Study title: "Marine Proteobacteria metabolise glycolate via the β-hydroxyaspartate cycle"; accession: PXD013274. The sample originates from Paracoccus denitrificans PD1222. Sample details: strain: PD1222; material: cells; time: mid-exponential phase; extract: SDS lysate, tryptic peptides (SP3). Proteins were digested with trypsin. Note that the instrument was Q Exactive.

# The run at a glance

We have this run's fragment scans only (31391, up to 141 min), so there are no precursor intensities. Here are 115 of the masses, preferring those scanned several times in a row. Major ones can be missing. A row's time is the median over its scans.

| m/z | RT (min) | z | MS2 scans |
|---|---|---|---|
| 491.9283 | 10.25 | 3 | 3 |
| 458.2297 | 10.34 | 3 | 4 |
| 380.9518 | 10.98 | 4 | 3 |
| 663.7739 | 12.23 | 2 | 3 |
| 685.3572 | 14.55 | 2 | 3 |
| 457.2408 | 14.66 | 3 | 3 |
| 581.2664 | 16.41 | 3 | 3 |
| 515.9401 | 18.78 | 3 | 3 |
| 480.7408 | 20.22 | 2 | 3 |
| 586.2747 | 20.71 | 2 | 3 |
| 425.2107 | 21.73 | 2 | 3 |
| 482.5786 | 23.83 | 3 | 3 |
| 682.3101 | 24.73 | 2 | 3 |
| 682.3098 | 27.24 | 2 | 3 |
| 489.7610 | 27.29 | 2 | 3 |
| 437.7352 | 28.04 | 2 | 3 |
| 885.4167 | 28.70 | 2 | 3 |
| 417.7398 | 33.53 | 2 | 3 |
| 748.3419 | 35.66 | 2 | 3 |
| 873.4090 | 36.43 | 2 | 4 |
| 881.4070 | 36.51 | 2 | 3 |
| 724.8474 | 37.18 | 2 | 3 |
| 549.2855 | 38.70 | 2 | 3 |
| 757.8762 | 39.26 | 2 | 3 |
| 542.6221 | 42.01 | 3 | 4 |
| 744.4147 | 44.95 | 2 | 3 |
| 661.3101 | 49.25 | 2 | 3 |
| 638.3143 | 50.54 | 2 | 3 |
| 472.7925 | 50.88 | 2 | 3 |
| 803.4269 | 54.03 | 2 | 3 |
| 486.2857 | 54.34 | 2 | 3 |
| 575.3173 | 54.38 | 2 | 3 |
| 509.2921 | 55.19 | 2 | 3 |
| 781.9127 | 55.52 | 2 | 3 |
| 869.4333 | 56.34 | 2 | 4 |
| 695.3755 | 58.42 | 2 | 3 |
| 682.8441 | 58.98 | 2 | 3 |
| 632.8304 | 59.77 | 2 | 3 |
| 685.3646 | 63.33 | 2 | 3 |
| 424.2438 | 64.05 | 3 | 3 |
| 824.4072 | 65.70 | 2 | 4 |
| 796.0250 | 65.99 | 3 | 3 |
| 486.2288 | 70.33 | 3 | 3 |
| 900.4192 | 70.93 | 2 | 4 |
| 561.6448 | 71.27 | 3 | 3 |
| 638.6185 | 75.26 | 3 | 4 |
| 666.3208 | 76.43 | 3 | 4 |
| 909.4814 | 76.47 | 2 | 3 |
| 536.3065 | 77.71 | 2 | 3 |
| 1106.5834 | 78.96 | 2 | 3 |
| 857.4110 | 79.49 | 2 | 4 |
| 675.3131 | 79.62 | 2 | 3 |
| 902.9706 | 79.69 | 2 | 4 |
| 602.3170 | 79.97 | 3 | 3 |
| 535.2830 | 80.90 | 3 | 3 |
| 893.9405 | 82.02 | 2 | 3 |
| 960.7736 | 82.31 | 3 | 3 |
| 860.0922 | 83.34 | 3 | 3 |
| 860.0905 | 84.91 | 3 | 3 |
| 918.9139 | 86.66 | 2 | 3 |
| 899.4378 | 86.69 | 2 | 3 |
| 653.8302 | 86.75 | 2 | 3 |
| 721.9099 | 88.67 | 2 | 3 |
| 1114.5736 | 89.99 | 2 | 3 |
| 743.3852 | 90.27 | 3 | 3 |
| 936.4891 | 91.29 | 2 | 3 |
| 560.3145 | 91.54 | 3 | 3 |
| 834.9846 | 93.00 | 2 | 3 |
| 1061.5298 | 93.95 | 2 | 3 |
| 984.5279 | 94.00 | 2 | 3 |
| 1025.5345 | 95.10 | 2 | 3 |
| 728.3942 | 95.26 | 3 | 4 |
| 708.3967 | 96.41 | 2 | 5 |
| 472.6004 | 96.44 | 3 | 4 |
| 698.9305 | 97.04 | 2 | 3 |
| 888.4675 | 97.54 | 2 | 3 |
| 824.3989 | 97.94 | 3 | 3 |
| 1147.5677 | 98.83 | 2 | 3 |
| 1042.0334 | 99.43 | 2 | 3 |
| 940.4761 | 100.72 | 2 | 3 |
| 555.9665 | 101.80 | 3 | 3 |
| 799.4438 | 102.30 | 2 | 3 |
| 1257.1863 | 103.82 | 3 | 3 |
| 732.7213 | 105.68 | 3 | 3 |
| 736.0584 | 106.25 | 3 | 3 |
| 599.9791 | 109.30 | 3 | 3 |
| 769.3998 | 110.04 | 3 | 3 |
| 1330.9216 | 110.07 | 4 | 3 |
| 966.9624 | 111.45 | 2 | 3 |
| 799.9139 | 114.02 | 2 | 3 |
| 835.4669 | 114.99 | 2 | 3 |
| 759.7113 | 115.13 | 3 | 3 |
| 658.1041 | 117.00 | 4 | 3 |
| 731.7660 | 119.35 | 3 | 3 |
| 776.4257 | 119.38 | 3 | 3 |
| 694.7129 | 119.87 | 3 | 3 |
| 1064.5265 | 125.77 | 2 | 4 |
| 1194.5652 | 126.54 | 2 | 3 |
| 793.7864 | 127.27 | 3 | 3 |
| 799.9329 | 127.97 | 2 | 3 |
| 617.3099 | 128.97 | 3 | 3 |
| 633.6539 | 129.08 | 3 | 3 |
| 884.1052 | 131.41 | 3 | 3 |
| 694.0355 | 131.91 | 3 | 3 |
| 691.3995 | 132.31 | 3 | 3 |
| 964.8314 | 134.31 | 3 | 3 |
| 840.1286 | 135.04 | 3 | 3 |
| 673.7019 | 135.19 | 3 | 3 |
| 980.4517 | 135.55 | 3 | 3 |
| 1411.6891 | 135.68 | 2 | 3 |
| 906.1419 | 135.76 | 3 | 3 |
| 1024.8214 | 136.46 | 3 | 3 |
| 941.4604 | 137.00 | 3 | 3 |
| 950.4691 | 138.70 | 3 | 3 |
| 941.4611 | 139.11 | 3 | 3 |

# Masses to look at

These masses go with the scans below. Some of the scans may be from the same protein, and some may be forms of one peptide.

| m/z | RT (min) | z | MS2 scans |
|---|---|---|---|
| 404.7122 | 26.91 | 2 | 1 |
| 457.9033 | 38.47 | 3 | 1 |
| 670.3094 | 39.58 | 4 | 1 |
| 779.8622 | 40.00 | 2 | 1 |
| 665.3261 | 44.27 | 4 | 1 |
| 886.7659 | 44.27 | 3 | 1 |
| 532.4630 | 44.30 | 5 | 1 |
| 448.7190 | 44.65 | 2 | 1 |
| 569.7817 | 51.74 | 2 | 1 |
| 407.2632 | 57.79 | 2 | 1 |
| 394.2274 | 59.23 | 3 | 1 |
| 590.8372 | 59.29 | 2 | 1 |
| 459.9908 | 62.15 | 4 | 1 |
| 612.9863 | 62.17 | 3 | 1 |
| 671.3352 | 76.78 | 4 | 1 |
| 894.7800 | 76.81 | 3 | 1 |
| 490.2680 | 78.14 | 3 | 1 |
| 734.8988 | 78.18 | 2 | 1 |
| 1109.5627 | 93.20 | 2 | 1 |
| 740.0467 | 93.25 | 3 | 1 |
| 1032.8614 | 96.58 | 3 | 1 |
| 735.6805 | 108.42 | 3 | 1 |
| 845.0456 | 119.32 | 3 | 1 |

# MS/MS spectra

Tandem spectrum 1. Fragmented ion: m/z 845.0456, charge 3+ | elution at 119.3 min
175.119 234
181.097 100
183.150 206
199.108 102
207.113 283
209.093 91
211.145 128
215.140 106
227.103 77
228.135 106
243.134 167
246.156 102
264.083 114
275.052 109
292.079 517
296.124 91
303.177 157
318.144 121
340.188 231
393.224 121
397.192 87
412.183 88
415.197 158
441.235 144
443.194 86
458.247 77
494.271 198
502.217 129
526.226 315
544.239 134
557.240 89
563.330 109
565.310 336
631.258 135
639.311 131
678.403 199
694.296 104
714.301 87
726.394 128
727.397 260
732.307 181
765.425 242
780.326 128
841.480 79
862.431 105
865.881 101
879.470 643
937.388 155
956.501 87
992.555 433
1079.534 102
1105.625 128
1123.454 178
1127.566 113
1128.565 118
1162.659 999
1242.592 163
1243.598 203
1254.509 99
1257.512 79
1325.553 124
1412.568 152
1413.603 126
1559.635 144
First choice: EPSFTELGIFSAMWNEHC(cam)SYK
Probability: 0.99
Other candidates: none found
From: Phosphoribosylformylglycinamidine synthase subunit PurL (purL, A1B943)
Explained peaks: 199.108 = y3(2+), 209.093 = b2-H2O, 227.103 = b2, 296.124 = b3-H2O, 443.194 = b4-H2O, 544.239 = b5-H2O, 557.240 = y4, 694.296 = y5, 780.326 = y12(2+), 937.388 = y7, 1123.454 = y8, 1254.509 = y9, 1325.553 = y10, 1412.568 = y11, 1559.635 = y12

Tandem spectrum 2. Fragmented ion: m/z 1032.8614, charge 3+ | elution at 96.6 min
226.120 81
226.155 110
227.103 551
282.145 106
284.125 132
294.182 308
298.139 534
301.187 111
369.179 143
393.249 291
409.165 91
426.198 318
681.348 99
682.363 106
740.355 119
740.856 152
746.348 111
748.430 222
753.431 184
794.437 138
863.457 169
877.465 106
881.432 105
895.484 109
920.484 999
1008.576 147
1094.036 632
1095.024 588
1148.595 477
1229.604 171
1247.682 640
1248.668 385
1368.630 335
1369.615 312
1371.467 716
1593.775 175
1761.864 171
First choice: TLPTTGPQVIC(cam)GPGENAGVVDIGDGQAVVFK
Probability: 0.90
Other candidates: none found
From: Phosphoribosylformylglycinamidine synthase subunit PurL (purL, A1B943)
Explained peaks: 284.125 = int PGE, 294.182 = y2, 393.249 = y3, 748.430 = y7, 863.457 = y8, 877.465 = b9-H2O, 895.484 = b9, 920.484 = y9, 1008.576 = b10, 1148.595 = y11, 1247.682 = y12

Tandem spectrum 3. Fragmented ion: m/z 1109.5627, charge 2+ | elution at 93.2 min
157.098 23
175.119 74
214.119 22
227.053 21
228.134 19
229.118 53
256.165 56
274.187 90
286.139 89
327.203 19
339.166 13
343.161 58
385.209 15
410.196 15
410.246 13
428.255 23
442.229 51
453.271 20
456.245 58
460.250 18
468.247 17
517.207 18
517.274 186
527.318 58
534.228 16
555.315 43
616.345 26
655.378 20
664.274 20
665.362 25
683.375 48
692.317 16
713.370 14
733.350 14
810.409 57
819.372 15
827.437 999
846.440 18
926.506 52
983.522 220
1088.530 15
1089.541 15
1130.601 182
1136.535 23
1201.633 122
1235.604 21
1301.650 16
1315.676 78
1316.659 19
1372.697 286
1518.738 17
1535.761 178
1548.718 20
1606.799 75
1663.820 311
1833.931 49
First choice: GVVEGIGAYGNAFGVPNVGGEVR
Probability: 0.99
Other candidates: none found
From: Phosphoribosylformylglycinamidine synthase subunit PurL (purL, A1B943)
Explained peaks: 157.098 = b2, 175.119 = y1, 214.119 = int NV, 228.134 = int GIG, 229.118 = int VE, 256.165 = b3, 274.187 = y2, 286.139 = int VEG, 343.161 = int VGGE, 385.209 = b4, 442.229 = b5, 460.250 = y4, 517.274 = y5, 527.318 = a6, 555.315 = b6, 616.345 = y6, 655.378 = a8, 665.362 = b8-H2O, 683.375 = b8, 810.409 = y8-NH3, 827.437 = y8, 846.440 = b9, 926.506 = y9, 983.522 = y10, 1088.530 = b12, 1089.541 = b12 13C, 1130.601 = y11, 1201.633 = y12, 1235.604 = b13, 1315.676 = y13, 1372.697 = y14, 1518.738 = y15-NH3, 1535.761 = y15, 1606.799 = y16, 1663.820 = y17, 1833.931 = y19

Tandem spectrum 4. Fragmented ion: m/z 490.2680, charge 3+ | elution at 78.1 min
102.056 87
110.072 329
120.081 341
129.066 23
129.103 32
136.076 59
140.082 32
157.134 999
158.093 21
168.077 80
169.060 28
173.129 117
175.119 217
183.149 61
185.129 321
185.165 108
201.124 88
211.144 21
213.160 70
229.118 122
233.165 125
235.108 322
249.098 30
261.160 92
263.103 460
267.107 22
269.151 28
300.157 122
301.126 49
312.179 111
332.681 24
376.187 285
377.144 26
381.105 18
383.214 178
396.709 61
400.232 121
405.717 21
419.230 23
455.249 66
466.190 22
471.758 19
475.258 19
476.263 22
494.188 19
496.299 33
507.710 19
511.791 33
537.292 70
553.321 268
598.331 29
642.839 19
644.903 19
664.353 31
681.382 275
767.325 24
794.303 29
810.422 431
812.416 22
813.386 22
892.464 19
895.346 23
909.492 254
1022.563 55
First choice: ALDFLVEQGLAHR
Probability: 0.99
Other candidates: none found
From: Putative ferric uptake regulator, Fur family (Pden_4139, A1B9K9)
Explained peaks: 102.056 = E immonium, 110.072 = H immonium, 120.081 = F immonium, 157.134 = a2, 158.093 = y1-NH3, 175.119 = y1, 185.129 = b2, 185.165 = int LV-CO, 201.124 = int LD-CO, 213.160 = int LV, 229.118 = int LD, 233.165 = int FL-CO, 235.108 = int DF-CO, 261.160 = int FL, 263.103 = int DF, 300.157 = b3, 312.179 = y2, 332.681 = y6-NH3(2+), 376.187 = int LDF, 383.214 = y3, 396.709 = y7-H2O(2+), 405.717 = y7(2+), 455.249 = y8(2+), 475.258 = int DFLV, 496.299 = y4, 511.791 = y9(2+), 553.321 = y5, 642.839 = y11(2+), 664.353 = y6-NH3, 681.382 = y6, 810.422 = y7, 892.464 = y8-NH3, 909.492 = y8

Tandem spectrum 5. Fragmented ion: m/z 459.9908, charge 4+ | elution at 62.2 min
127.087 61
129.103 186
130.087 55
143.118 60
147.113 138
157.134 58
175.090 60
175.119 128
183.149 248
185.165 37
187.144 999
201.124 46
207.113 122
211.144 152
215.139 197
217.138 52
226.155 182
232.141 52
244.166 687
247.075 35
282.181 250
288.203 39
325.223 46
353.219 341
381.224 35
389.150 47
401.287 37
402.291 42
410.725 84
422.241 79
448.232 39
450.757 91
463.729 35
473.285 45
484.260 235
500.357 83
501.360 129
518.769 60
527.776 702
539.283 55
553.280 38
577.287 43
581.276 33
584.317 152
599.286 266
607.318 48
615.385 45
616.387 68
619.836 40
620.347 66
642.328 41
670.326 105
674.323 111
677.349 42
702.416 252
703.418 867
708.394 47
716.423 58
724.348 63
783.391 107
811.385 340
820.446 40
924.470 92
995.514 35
First choice: PIAAMDALSFGRPEHPK
Probability: 0.99
Other candidates: none found
From: Phosphoribosylformylglycinamidine synthase subunit PurL (purL, A1B943)
Explained peaks: 129.103 = y1-H2O, 130.087 = y1-NH3, 147.113 = y1, 183.149 = a2, 201.124 = int LS, 211.144 = b2, 226.155 = y2-H2O, 244.166 = y2, 247.075 = int MD, 282.181 = b3, 325.223 = a4, 353.219 = b4, 381.224 = y3, 389.150 = int AAMD, 410.725 = y7(2+), 448.232 = int SFGR, 484.260 = b5, 518.769 = y9-H2O(2+), 527.776 = y9(2+), 581.276 = b6-H2O, 584.317 = y10(2+), 599.286 = b6, 607.318 = y5, 619.836 = y11(2+), 642.328 = a7, 670.326 = b7, 677.349 = y12(2+), 820.446 = y7

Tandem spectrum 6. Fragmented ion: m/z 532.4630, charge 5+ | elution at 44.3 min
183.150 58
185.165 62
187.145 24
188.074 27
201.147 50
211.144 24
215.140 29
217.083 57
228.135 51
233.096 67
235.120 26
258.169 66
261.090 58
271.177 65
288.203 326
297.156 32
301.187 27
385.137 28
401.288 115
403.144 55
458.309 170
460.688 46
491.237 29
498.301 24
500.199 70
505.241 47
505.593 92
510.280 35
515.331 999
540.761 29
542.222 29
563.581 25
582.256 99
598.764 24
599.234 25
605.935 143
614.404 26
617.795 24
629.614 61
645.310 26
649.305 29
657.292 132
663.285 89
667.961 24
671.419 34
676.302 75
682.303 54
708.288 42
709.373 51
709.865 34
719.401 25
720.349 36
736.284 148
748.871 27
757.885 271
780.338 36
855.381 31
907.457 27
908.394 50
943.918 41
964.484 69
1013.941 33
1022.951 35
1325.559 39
First choice: MESHNHPSYIEPHQGAATGVGGILR
Probability: 0.99
Other candidates: none found
From: Phosphoribosylformylglycinamidine synthase subunit PurL (purL, A1B943)
Explained peaks: 201.147 = y3(2+), 217.083 = int ES, 228.135 = int GGI, 233.096 = a2, 235.120 = int HP, 258.169 = y5(2+), 261.090 = b2, 271.177 = y2-NH3, 288.203 = y2, 401.288 = y3, 458.309 = y4, 460.688 = b8(2+), 491.237 = int PHQGA, 498.301 = y5-NH3, 515.331 = y5, 542.222 = b9(2+), 582.256 = b15(3+), 598.764 = b10(2+), 605.935 = b16(3+), 614.404 = y6, 629.614 = b17(3+), 663.285 = b11(2+), 671.419 = y7, 682.303 = b19(3+), 708.288 = a6, 736.284 = b6, 780.338 = b13(2+), 908.394 = b16(2+), 943.918 = b17(2+), 1013.941 = b19-H2O(2+), 1022.951 = b19(2+), 1325.559 = b11

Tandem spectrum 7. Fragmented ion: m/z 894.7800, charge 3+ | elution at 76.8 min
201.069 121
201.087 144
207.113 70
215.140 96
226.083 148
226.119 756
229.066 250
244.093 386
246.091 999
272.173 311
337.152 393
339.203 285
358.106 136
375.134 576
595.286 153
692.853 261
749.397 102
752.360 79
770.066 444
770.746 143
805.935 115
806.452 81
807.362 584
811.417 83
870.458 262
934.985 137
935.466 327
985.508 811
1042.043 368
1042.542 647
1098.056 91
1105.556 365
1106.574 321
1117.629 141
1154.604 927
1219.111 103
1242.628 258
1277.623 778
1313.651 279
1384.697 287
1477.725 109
First choice: MNEPQITEELIAAHGLKPDEYQR
Probability: 0.99
Other candidates: none found
From: Phosphoribosylformylglycinamidine synthase subunit PurL (purL, A1B943)
Explained peaks: 215.140 = int IT, 226.083 = int NE-H2O, 226.119 = int PQ, 229.066 = b2-NH3, 244.093 = int NE, 246.091 = b2, 339.203 = int PQI, 358.106 = b3-NH3, 375.134 = b3, 595.286 = y4, 692.853 = y12(2+), 749.397 = y13(2+), 770.066 = y20(3+), 805.935 = y14(2+), 807.362 = y6, 870.458 = y15(2+), 934.985 = y16(2+), 935.466 = y7, 985.508 = y17(2+), 1042.043 = y18(2+), 1042.542 = y18(2+) 13C, 1105.556 = y9, 1154.604 = y20(2+), 1219.111 = y21(2+), 1242.628 = y10, 1313.651 = y11, 1384.697 = y12

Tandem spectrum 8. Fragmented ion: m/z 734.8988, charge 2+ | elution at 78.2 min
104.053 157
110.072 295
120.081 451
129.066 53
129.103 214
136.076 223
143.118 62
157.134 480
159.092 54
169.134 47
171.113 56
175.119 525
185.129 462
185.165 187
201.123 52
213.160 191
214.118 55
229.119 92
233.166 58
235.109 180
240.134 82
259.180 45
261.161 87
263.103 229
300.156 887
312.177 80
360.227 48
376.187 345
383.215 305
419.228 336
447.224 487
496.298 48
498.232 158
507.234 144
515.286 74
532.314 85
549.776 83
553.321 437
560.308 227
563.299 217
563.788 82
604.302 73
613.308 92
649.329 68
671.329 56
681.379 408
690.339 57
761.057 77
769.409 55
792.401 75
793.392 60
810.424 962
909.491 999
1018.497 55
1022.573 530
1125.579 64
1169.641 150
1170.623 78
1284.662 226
The same neutral mass as scan 4, at another charge and at about the same time. The peaks in common include scan 4's y1, y2, y3, y4, y5, y6, y7 and y8.
First choice: ALDFLVEQGLAHR
Probability: 0.99
Other candidates: none found
From: Putative ferric uptake regulator, Fur family (Pden_4139, A1B9K9)
Explained peaks: 110.072 = H immonium, 120.081 = F immonium, 143.118 = int GL-CO, 157.134 = a2, 171.113 = int GL, 175.119 = y1, 185.129 = b2, 185.165 = int LV-CO, 201.123 = int LD-CO, 213.160 = int LV, 229.119 = int LD, 233.166 = int FL-CO, 235.109 = int DF-CO, 261.161 = int FL, 263.103 = int DF, 300.156 = b3, 312.177 = y2, 360.227 = int FLV, 376.187 = int LDF, 383.215 = y3, 419.228 = a4, 447.224 = b4, 496.298 = y4, 532.314 = a5, 553.321 = y5, 560.308 = b5, 681.379 = y6, 793.392 = y7-NH3, 810.424 = y7, 909.491 = y8, 1022.573 = y9, 1169.641 = y10, 1284.662 = y11

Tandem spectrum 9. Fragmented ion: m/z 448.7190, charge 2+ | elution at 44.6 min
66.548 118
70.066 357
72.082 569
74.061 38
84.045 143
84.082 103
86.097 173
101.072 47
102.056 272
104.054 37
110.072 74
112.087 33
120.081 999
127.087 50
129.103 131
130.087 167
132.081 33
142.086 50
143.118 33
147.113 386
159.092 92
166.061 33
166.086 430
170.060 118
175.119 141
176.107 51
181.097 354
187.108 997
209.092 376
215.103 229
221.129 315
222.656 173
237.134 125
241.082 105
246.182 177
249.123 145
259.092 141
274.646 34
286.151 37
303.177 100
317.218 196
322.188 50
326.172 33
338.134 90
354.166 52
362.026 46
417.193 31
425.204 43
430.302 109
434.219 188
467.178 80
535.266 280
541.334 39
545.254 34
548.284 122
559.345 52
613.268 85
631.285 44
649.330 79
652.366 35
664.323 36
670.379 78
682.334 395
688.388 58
First choice: DVFTMGAR
Probability: 0.99
Other candidates: none found
From: Phosphoribosylformylglycinamidine synthase subunit PurL (purL, A1B943)
Explained peaks: 72.082 = V immonium, 74.061 = T immonium, 104.054 = M immonium, 112.087 = R-NH3 immonium, 120.081 = F immonium, 175.119 = y1, 187.108 = a2, 215.103 = b2, 286.151 = y3-NH3, 303.177 = y3, 417.193 = y4-NH3, 434.219 = y4, 535.266 = y5, 664.323 = y6-H2O, 682.334 = y6

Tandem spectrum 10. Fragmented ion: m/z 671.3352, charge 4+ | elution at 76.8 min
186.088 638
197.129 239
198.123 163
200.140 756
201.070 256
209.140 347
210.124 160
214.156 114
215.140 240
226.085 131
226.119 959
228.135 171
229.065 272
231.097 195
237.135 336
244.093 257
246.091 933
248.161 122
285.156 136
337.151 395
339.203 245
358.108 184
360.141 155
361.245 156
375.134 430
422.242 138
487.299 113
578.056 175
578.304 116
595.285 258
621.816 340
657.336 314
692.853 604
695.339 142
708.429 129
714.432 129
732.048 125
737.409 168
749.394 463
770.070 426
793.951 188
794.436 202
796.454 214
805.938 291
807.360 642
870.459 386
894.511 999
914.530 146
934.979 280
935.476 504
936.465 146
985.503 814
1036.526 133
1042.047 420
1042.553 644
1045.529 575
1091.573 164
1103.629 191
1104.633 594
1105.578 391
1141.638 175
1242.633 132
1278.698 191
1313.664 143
The same neutral mass as scan 7, in a different charge state and at about the same time. Recurring here: that scan's y12(2+), y13(2+), y14(2+), y15(2+), y16(2+), y17(2+), y18(2+) and y20(3+).
First choice: MNEPQITEELIAAHGLKPDEYQR
Probability: 0.99
Other candidates: none found
From: Phosphoribosylformylglycinamidine synthase subunit PurL (purL, A1B943)
Explained peaks: 197.129 = int IT-H2O, 198.123 = int PQ-CO, 215.140 = int IT, 226.119 = int PQ, 229.065 = b2-NH3, 231.097 = int TE, 244.093 = int NE, 246.091 = b2, 339.203 = int PQI, 358.108 = b3-NH3, 360.141 = int TEE, 375.134 = b3, 595.285 = y4, 621.816 = y10(2+), 657.336 = y11(2+), 692.853 = y12(2+), 749.394 = y13(2+), 770.070 = y20(3+), 805.938 = y14(2+), 807.360 = y6, 870.459 = y15(2+), 934.979 = y16(2+), 935.476 = y16(2+) 13C, 985.503 = y17(2+), 1042.047 = y18(2+), 1042.553 = y18(2+) 13C, 1242.633 = y10, 1313.664 = y11

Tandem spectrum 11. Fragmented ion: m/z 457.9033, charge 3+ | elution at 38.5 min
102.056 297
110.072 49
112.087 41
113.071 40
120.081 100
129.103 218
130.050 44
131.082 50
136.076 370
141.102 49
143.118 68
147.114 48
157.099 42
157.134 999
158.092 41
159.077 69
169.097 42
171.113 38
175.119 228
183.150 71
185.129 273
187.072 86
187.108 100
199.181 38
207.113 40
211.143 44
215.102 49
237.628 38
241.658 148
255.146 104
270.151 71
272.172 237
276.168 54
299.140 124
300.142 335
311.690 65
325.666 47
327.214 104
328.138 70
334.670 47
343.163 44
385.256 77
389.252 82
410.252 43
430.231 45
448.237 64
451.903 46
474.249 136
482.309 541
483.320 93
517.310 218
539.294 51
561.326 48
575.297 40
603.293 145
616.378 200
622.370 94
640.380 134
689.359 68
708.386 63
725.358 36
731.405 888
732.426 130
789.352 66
First choice: RLGM(ox)EEGTPLPR
Probability: 0.90
Other candidates: none found
From: Phosphoribosylaminoimidazole-succinocarboxamide synthase (purC, A1B601)
Explained peaks: 102.056 = E immonium, 112.087 = R-NH3 immonium, 158.092 = y1-NH3, 175.119 = y1, 237.628 = b4(2+), 241.658 = y4(2+), 255.146 = y2-NH3, 272.172 = y2, 311.690 = y6-H2O(2+), 327.214 = b3, 385.256 = y3, 410.252 = b4-CH4SO, 451.903 = prec-H2O(3+), 474.249 = b4, 482.309 = y4, 539.294 = b5-CH4SO, 575.297 = a5, 603.293 = b5, 622.370 = y6-H2O, 640.380 = y6, 725.358 = b7-CH4SO, 789.352 = b7

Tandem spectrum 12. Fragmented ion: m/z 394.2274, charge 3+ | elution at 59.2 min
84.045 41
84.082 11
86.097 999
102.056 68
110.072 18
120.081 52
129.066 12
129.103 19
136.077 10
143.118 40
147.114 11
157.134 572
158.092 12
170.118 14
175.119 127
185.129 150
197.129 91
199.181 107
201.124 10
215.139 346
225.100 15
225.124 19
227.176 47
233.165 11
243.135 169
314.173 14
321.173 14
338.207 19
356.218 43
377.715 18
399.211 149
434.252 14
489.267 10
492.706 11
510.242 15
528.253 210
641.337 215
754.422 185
First choice: ALEILLESHR
Probability: 0.99
Other candidates: none found
From: Putative ferric uptake regulator, Fur family (Pden_4139, A1B9K9)
Explained peaks: 84.045 = E-H2O immonium, 86.097 = L/I immonium, 102.056 = E immonium, 110.072 = H immonium, 157.134 = a2, 158.092 = y1-NH3, 175.119 = y1, 185.129 = b2, 199.181 = int IL-CO, 215.139 = int LE-CO, 225.100 = int SH, 225.124 = int LE-H2O, 227.176 = int IL, 243.135 = int LE, 314.173 = b3, 321.173 = y5(2+), 338.207 = int LEI-H2O, 356.218 = int LEI, 377.715 = y6(2+), 399.211 = y3, 510.242 = y4-H2O, 528.253 = y4, 641.337 = y5, 754.422 = y6

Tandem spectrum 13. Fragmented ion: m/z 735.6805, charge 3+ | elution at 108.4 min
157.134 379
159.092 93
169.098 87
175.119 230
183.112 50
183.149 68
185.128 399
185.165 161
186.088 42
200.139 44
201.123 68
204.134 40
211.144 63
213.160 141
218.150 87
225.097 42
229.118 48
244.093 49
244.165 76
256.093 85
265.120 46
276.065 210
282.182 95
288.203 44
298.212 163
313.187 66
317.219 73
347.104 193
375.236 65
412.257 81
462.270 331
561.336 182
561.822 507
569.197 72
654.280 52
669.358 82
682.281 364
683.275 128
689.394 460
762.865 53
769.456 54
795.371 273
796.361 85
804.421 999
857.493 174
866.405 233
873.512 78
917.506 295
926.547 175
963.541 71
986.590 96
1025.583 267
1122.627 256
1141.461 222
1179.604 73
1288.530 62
First choice: SHDDNILAC(cam)DFIDGAVSSLR
Probability: 0.99
Other candidates: none found
From: Uncharacterized protein (Pden_3062, A1B6J9)
Explained peaks: 157.134 = int LA-CO, 175.119 = y1, 183.112 = int SL-H2O, 185.128 = int LA, 201.123 = int SL, 225.097 = b2, 229.118 = int ID, 244.093 = int DGA, 276.065 = int C(cam)D, 288.203 = y2, 298.212 = int ILA, 347.104 = int AC(cam)D, 375.236 = y3, 412.257 = int NILA, 462.270 = y4, 561.336 = y5, 569.197 = b5, 682.281 = b6, 689.394 = y7, 795.371 = b7, 804.421 = y8, 866.405 = b8, 917.506 = y9, 1141.461 = b10, 1179.604 = y11, 1288.530 = b11

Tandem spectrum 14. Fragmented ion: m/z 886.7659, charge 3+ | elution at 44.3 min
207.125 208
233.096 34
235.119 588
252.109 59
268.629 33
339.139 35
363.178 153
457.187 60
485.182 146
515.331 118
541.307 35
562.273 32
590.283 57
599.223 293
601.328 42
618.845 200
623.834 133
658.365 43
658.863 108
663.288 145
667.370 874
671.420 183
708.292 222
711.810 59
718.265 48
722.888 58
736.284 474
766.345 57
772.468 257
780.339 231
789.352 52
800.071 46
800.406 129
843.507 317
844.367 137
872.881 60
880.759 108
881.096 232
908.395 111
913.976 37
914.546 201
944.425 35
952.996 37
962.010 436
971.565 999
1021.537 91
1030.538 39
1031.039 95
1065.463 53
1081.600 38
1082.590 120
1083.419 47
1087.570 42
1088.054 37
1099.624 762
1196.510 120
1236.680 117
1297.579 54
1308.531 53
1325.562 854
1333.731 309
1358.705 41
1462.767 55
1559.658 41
Same neutral mass as scan 6, in a different charge state and at about the same time. Recurring here: that scan's b6, b11, b11(2+), b13(2+), b16(2+), y5 and y7.
First choice: MESHNHPSYIEPHQGAATGVGGILR
Probability: 0.99
Other candidates: none found
From: Phosphoribosylformylglycinamidine synthase subunit PurL (purL, A1B943)
Explained peaks: 207.125 = int HP-CO, 233.096 = a2, 235.119 = int HP, 252.109 = int HN, 339.139 = int SHN, 363.178 = int PHQ, 457.187 = a4, 485.182 = b4, 515.331 = y5, 541.307 = y12-H2O(2+), 562.273 = int PHQGAA, 590.283 = int PSYIE, 599.223 = b5, 618.845 = y13(2+), 658.365 = y14-H2O(2+), 658.863 = y14-NH3(2+), 663.288 = b11(2+), 667.370 = y14(2+), 671.420 = y7, 708.292 = a6, 711.810 = b12(2+), 718.265 = b6-H2O, 722.888 = y15-H2O(2+), 736.284 = b6, 772.468 = y8, 780.339 = b13(2+), 800.071 = y23(3+), 843.507 = y9, 844.367 = b14(2+), 872.881 = b15(2+), 880.759 = prec-H2O(3+), 881.096 = prec-NH3(3+), 908.395 = b16(2+), 914.546 = y10, 952.996 = y19-H2O(2+), 962.010 = y19(2+), 971.565 = y11, 1021.537 = y20-H2O(2+), 1030.538 = y20(2+), 1082.590 = y12-NH3, 1087.570 = y21(2+), 1099.624 = y12, 1196.510 = b10, 1236.680 = y13, 1308.531 = b11-NH3, 1325.562 = b11, 1333.731 = y14, 1462.767 = y15, 1559.658 = b13

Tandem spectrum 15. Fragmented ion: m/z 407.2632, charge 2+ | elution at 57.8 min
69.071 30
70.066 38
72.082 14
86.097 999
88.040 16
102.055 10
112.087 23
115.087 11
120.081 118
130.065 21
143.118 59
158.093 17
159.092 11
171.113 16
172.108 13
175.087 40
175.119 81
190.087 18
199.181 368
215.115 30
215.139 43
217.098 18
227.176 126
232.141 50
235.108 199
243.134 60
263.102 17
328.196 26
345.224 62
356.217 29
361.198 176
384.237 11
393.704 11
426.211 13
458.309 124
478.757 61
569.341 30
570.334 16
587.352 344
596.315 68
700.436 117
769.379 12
First choice: ILEIIGR
Probability: 0.99
Other candidates: none found
From: Phosphoribosylformylglycinamidine synthase subunit PurL (purL, A1B943)
Explained peaks: 86.097 = L/I immonium, 102.055 = E immonium, 112.087 = R-NH3 immonium, 143.118 = int IG-CO, 158.093 = y1-NH3, 171.113 = int IG, 175.119 = y1, 199.181 = a2, 215.115 = y2-NH3, 215.139 = int LE-CO, 227.176 = b2, 232.141 = y2, 243.134 = int LE, 328.196 = y3-NH3, 345.224 = y3, 356.217 = b3, 458.309 = y4, 569.341 = y5-H2O, 587.352 = y5, 700.436 = y6

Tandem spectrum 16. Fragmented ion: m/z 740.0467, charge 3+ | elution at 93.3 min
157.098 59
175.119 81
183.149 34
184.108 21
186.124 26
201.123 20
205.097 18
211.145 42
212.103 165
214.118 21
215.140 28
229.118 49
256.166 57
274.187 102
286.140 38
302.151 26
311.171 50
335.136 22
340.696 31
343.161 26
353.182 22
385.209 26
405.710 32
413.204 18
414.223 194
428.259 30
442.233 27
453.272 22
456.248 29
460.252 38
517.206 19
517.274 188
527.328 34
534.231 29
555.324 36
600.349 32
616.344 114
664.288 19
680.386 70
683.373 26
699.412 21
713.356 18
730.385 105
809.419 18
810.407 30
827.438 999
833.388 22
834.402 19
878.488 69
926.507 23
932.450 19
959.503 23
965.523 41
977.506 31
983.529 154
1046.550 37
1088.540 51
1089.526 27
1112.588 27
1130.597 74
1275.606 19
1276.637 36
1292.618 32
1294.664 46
Same neutral mass as scan 3, at another charge and at about the same time. Shared peaks include scan 3's y2, y4, y5, y6, y8, y9, y10 and y11.
First choice: GVVEGIGAYGNAFGVPNVGGEVR
Probability: 0.99
Other candidates: none found
From: Phosphoribosylformylglycinamidine synthase subunit PurL (purL, A1B943)
Explained peaks: 157.098 = b2, 175.119 = y1, 184.108 = int PN-CO, 186.124 = int NV-CO, 201.123 = int VE-CO, 205.097 = int FG, 212.103 = int PN, 214.118 = int NV, 229.118 = int VE, 256.166 = b3, 274.187 = y2, 286.140 = int VEG, 311.171 = int VPN, 335.136 = int YGN, 343.161 = int VGGE, 385.209 = b4, 405.710 = y8-NH3(2+), 414.223 = y8(2+), 442.233 = b5, 460.252 = y4, 517.274 = y5, 616.344 = y6, 683.373 = b8, 713.356 = y7-NH3, 730.385 = y7, 810.407 = y8-NH3, 827.438 = y8, 926.507 = y9, 965.523 = y10-H2O, 983.529 = y10, 1088.540 = b12, 1112.588 = y11-H2O, 1130.597 = y11, 1275.606 = b14-NH3, 1292.618 = b14

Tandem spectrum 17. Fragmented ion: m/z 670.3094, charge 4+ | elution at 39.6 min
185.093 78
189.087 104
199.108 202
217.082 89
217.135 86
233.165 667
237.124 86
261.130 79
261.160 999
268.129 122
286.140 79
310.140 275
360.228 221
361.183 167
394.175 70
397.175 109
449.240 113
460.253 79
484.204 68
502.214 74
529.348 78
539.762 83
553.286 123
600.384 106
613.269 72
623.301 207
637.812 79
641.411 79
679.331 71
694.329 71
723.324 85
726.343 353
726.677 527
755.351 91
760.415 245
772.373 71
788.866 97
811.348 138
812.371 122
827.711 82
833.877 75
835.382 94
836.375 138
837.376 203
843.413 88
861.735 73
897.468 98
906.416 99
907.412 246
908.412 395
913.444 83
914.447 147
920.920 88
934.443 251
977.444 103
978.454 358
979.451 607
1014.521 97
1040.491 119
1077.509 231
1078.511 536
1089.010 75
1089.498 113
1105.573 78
First choice: PTSESPPDPFHEHDHAHC(cam)AAAVLR
Probability: 0.99
Other candidates: none found
From: Putative ferric uptake regulator, Fur family (Pden_4139, A1B9K9)
Explained peaks: 199.108 = b2, 268.129 = b3-H2O, 286.140 = b3, 310.140 = int PPD, 397.175 = b4-H2O, 449.240 = y8(2+), 484.204 = b5-H2O, 502.214 = b5, 529.348 = y5, 553.286 = y10(2+), 600.384 = y6, 623.301 = y16(3+), 679.331 = y12(2+), 726.343 = y19(3+), 726.677 = y19(3+) 13C, 755.351 = y20(3+), 760.415 = y7, 811.348 = b8, 835.382 = b23(3+), 897.468 = y8, 908.412 = b9, 934.443 = y16(2+), 1040.491 = y18(2+), 1089.010 = y19(2+), 1105.573 = y10
Likely interfering peptide: LFVAANNM(ox)VGER [z=2] - 261.160 = b2, 360.228 = b3, 361.183 = y3, 460.253 = y4, 906.416 = y8, 977.444 = y9

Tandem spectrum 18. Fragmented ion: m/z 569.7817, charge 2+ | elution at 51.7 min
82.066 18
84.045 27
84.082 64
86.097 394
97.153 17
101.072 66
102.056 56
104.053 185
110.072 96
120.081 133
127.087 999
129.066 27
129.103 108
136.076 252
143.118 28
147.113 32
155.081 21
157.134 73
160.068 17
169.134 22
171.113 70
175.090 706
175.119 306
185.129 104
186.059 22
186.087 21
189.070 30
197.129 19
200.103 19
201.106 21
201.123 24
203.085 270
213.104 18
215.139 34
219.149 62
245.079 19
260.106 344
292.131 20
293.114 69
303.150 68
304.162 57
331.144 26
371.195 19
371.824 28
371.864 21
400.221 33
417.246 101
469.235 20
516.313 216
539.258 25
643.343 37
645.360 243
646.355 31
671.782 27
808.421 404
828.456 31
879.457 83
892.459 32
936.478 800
First choice: AMGAYEVLER
Probability: 0.99
Other candidates: none found
From: Putative ferric uptake regulator, Fur family (Pden_4139, A1B9K9)
Explained peaks: 84.045 = E-H2O immonium, 86.097 = L/I immonium, 101.072 = int GA-CO, 102.056 = E immonium, 104.053 = M immonium, 129.066 = int GA, 136.076 = Y immonium, 175.090 = a2, 175.119 = y1, 189.070 = int MG, 203.085 = b2, 260.106 = b3, 292.131 = int GAY, 293.114 = int YE, 303.150 = a4, 304.162 = y2, 331.144 = b4, 400.221 = y3-NH3, 417.246 = y3, 516.313 = y4, 645.360 = y5, 808.421 = y6, 879.457 = y7, 936.478 = y8

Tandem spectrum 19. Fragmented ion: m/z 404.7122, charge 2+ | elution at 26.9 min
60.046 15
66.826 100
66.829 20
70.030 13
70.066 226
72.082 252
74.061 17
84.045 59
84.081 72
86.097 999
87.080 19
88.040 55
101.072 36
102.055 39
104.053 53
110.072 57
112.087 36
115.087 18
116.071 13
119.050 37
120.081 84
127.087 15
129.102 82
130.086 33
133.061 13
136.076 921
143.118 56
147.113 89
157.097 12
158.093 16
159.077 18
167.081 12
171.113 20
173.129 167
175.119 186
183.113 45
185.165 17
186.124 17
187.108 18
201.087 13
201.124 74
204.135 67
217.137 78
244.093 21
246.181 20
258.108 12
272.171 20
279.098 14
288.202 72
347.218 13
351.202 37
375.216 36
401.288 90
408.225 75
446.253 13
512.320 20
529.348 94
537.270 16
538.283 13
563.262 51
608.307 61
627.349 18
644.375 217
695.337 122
First choice: LSAEGFGK
Probability: 0.99
Other candidates: none found
From: Putative ferric uptake regulator, Fur family (Pden_4139, A1B9K9)
Explained peaks: 60.046 = S immonium, 84.045 = E-H2O immonium, 84.081 = K-NH3 immonium, 86.097 = L/I immonium, 102.055 = E immonium, 120.081 = F immonium, 129.102 = y1-H2O, 130.086 = y1-NH3, 147.113 = y1, 173.129 = a2, 183.113 = b2-H2O, 186.124 = y2-H2O, 187.108 = y2-NH3, 201.124 = b2, 204.135 = y2, 258.108 = int AEG, 351.202 = y3, 408.225 = y4, 537.270 = y5, 608.307 = y6, 695.337 = y7

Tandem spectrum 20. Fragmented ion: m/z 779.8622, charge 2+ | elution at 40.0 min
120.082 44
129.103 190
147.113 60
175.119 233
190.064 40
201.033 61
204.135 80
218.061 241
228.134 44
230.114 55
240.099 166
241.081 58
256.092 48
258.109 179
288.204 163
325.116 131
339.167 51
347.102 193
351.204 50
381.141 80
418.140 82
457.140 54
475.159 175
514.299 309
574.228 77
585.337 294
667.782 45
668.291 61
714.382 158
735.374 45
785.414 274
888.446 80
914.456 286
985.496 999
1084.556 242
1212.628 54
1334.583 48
First choice: GC(cam)EQVAEAEAPELR
Probability: 0.99
Other candidates: none found
From: Putative ferric uptake regulator, Fur family (Pden_4139, A1B9K9)
Explained peaks: 175.119 = y1, 190.064 = a2, 218.061 = b2, 228.134 = int QV, 230.114 = int EQ-CO, 240.099 = int EQ-H2O, 258.109 = int EQ, 288.204 = y2, 347.102 = b3, 418.140 = int C(cam)EQ, 475.159 = b4, 514.299 = y4, 574.228 = b5, 585.337 = y5, 714.382 = y6, 785.414 = y7, 914.456 = y8, 985.496 = y9, 1084.556 = y10, 1212.628 = y11

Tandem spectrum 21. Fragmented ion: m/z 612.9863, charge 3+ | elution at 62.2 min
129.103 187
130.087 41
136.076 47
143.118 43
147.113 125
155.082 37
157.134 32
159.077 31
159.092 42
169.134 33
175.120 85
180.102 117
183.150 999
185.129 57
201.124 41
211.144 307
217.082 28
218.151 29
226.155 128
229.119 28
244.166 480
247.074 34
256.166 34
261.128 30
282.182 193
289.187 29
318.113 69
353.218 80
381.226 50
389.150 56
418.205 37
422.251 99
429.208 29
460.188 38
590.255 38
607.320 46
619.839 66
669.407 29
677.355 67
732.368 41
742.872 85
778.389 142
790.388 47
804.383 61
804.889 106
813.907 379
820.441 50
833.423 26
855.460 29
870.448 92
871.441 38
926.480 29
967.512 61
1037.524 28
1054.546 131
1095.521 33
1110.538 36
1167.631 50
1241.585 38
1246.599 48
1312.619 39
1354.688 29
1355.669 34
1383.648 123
Same neutral mass as scan 5, in a different charge state and at about the same time. Recurring here: scan 5's b4, y1, y2, y3, y5, y7, y11(2+) and y12(2+).
First choice: PIAAMDALSFGRPEHPK
Probability: 0.99
Other candidates: none found
From: Phosphoribosylformylglycinamidine synthase subunit PurL (purL, A1B943)
Explained peaks: 129.103 = y1-H2O, 130.087 = y1-NH3, 147.113 = y1, 157.134 = int IA-CO, 183.150 = a2, 185.129 = int IA, 201.124 = int LS, 211.144 = b2, 226.155 = y2-H2O, 244.166 = y2, 247.074 = int MD, 256.166 = int IAA, 282.182 = b3, 318.113 = int AMD, 353.218 = b4, 381.226 = y3, 389.150 = int AAMD, 607.320 = y5, 619.839 = y11(2+), 677.355 = y12(2+), 742.872 = y13(2+), 778.389 = y14(2+), 813.907 = y15(2+), 820.441 = y7, 870.448 = b9, 967.512 = y8, 1037.524 = y9-NH3, 1054.546 = y9, 1167.631 = y10

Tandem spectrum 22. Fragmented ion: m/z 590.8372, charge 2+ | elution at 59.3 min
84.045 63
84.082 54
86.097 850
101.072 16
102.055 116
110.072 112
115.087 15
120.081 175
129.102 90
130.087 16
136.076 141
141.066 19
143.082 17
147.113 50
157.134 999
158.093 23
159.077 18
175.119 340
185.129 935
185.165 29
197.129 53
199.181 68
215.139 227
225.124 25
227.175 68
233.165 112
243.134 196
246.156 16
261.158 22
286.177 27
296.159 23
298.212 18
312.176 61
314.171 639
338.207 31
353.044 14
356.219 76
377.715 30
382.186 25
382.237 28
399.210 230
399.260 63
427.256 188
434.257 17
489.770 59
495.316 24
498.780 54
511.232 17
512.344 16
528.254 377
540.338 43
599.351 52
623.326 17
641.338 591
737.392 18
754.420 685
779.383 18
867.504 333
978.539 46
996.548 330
The same neutral mass as scan 12, in a different charge state and at about the same time. The peaks in common include scan 12's b2, b3, y1, y3, y4, y5, y6 and y6(2+).
First choice: ALEILLESHR
Probability: 0.99
Other candidates: none found
From: Putative ferric uptake regulator, Fur family (Pden_4139, A1B9K9)
Explained peaks: 84.045 = E-H2O immonium, 86.097 = L/I immonium, 102.055 = E immonium, 110.072 = H immonium, 157.134 = a2, 158.093 = y1-NH3, 175.119 = y1, 185.129 = b2, 199.181 = int IL-CO, 215.139 = int LE-CO, 225.124 = int LE-H2O, 227.175 = int IL, 243.134 = int LE, 286.177 = a3, 296.159 = b3-H2O, 312.176 = y2, 314.171 = b3, 338.207 = int LEI-H2O, 356.219 = int LEI, 377.715 = y6(2+), 382.186 = y3-NH3, 399.210 = y3, 399.260 = a4, 427.256 = b4, 434.257 = y7(2+), 489.770 = y8-H2O(2+), 498.780 = y8(2+), 511.232 = y4-NH3, 512.344 = a5, 528.254 = y4, 540.338 = b5, 623.326 = y5-H2O, 641.338 = y5, 737.392 = y6-NH3, 754.420 = y6, 867.504 = y7, 978.539 = y8-H2O, 996.548 = y8

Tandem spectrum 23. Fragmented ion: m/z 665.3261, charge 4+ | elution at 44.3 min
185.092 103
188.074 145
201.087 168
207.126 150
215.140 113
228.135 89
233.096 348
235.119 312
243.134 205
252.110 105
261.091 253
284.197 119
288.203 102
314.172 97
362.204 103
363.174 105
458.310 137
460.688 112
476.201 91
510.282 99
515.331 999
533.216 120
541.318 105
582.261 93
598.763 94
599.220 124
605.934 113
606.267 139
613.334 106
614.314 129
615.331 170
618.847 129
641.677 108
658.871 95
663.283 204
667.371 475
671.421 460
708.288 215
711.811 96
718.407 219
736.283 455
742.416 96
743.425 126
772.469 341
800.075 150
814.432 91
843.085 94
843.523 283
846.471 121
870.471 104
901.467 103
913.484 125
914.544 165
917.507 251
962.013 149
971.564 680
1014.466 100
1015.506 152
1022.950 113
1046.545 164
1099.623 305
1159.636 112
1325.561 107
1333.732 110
Same neutral mass as scan 14, in a different charge state and at about the same time. Recurring here: scan 14's y10, y11, y12, y13(2+), y14, y14(2+), y19(2+) and y23(3+).
First choice: MESHNHPSYIEPHQGAATGVGGILR
Probability: 0.99
Other candidates: none found
From: Phosphoribosylformylglycinamidine synthase subunit PurL (purL, A1B943)
Explained peaks: 185.092 = int PS, 207.126 = int HP-CO, 215.140 = int IE-CO, 228.135 = int GGI, 233.096 = a2, 235.119 = int HP, 243.134 = int IE, 252.110 = int HN, 261.091 = b2, 284.197 = int GIL, 288.203 = y2, 458.310 = y4, 460.688 = b8(2+), 476.201 = int SHNH, 515.331 = y5, 533.216 = b9-H2O(2+), 582.261 = b15(3+), 598.763 = b10(2+), 599.220 = b5, 605.934 = b16(3+), 606.267 = b16(3+) 13C, 618.847 = y13(2+), 641.677 = y19(3+), 663.283 = b11(2+), 667.371 = y14(2+), 671.421 = y7, 708.288 = a6, 711.811 = b12(2+), 736.283 = b6, 772.469 = y8, 800.075 = y23(3+), 843.085 = y24(3+), 913.484 = y18(2+), 914.544 = y10, 962.013 = y19(2+), 971.564 = y11, 1022.950 = b19(2+), 1099.623 = y12, 1325.561 = b11, 1333.732 = y14

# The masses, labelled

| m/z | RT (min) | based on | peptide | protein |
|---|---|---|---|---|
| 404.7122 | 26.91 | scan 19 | LSAEGFGK | Putative ferric uptake regulator, Fur family (A1B9K9) |
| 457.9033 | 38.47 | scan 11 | RLGM(ox)EEGTPLPR | purC |
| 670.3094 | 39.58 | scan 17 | PTSESPPDPFHEHDHAHC(cam)AAAVLR | Putative ferric uptake regulator, Fur family (A1B9K9) |
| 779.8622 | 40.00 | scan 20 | GC(cam)EQVAEAEAPELR | Putative ferric uptake regulator, Fur family (A1B9K9) |
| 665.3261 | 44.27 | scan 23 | MESHNHPSYIEPHQGAATGVGGILR | purL |
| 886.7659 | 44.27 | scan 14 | MESHNHPSYIEPHQGAATGVGGILR | purL |
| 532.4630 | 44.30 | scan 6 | MESHNHPSYIEPHQGAATGVGGILR | purL |
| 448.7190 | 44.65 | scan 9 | DVFTMGAR | purL |
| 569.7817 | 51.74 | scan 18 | AMGAYEVLER | Putative ferric uptake regulator, Fur family (A1B9K9) |
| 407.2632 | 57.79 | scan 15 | ILEIIGR | purL |
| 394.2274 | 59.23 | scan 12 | ALEILLESHR | Putative ferric uptake regulator, Fur family (A1B9K9) |
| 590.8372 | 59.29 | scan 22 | ALEILLESHR | Putative ferric uptake regulator, Fur family (A1B9K9) |
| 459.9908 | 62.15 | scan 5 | PIAAMDALSFGRPEHPK | purL |
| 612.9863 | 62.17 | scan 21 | PIAAMDALSFGRPEHPK | purL |
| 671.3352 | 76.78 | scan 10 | MNEPQITEELIAAHGLKPDEYQR | purL |
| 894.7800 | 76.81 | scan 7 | MNEPQITEELIAAHGLKPDEYQR | purL |
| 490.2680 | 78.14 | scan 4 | ALDFLVEQGLAHR | Putative ferric uptake regulator, Fur family (A1B9K9) |
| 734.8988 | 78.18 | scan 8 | ALDFLVEQGLAHR | Putative ferric uptake regulator, Fur family (A1B9K9) |
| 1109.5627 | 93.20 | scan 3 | GVVEGIGAYGNAFGVPNVGGEVR | purL |
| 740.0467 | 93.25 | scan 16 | GVVEGIGAYGNAFGVPNVGGEVR | purL |
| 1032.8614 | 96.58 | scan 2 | TLPTTGPQVIC(cam)GPGENAGVVDIGDGQAVVFK | purL |
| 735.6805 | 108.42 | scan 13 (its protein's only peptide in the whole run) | SHDDNILAC(cam)DFIDGAVSSLR | Uncharacterized protein (A1B6J9) (rests on one peptide) |
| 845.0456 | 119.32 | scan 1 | EPSFTELGIFSAMWNEHC(cam)SYK | purL |

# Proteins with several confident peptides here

- Scans 1, 2, 3, 5, 6, 7, 9, 10, 14, 15, 16, 21 and 23: 8 peptides of Phosphoribosylformylglycinamidine synthase subunit PurL (purL, A1B943). These scans cover residues 1-51, 59-139 and 146-168 of its 723 residues.
- Scans 4, 8, 12, 17, 18, 19, 20 and 22: 6 peptides of Putative ferric uptake regulator, Fur family (Pden_4139, A1B9K9). These scans cover residues 2-25, 45-72, 80-92 and 118-131 of its 164 residues.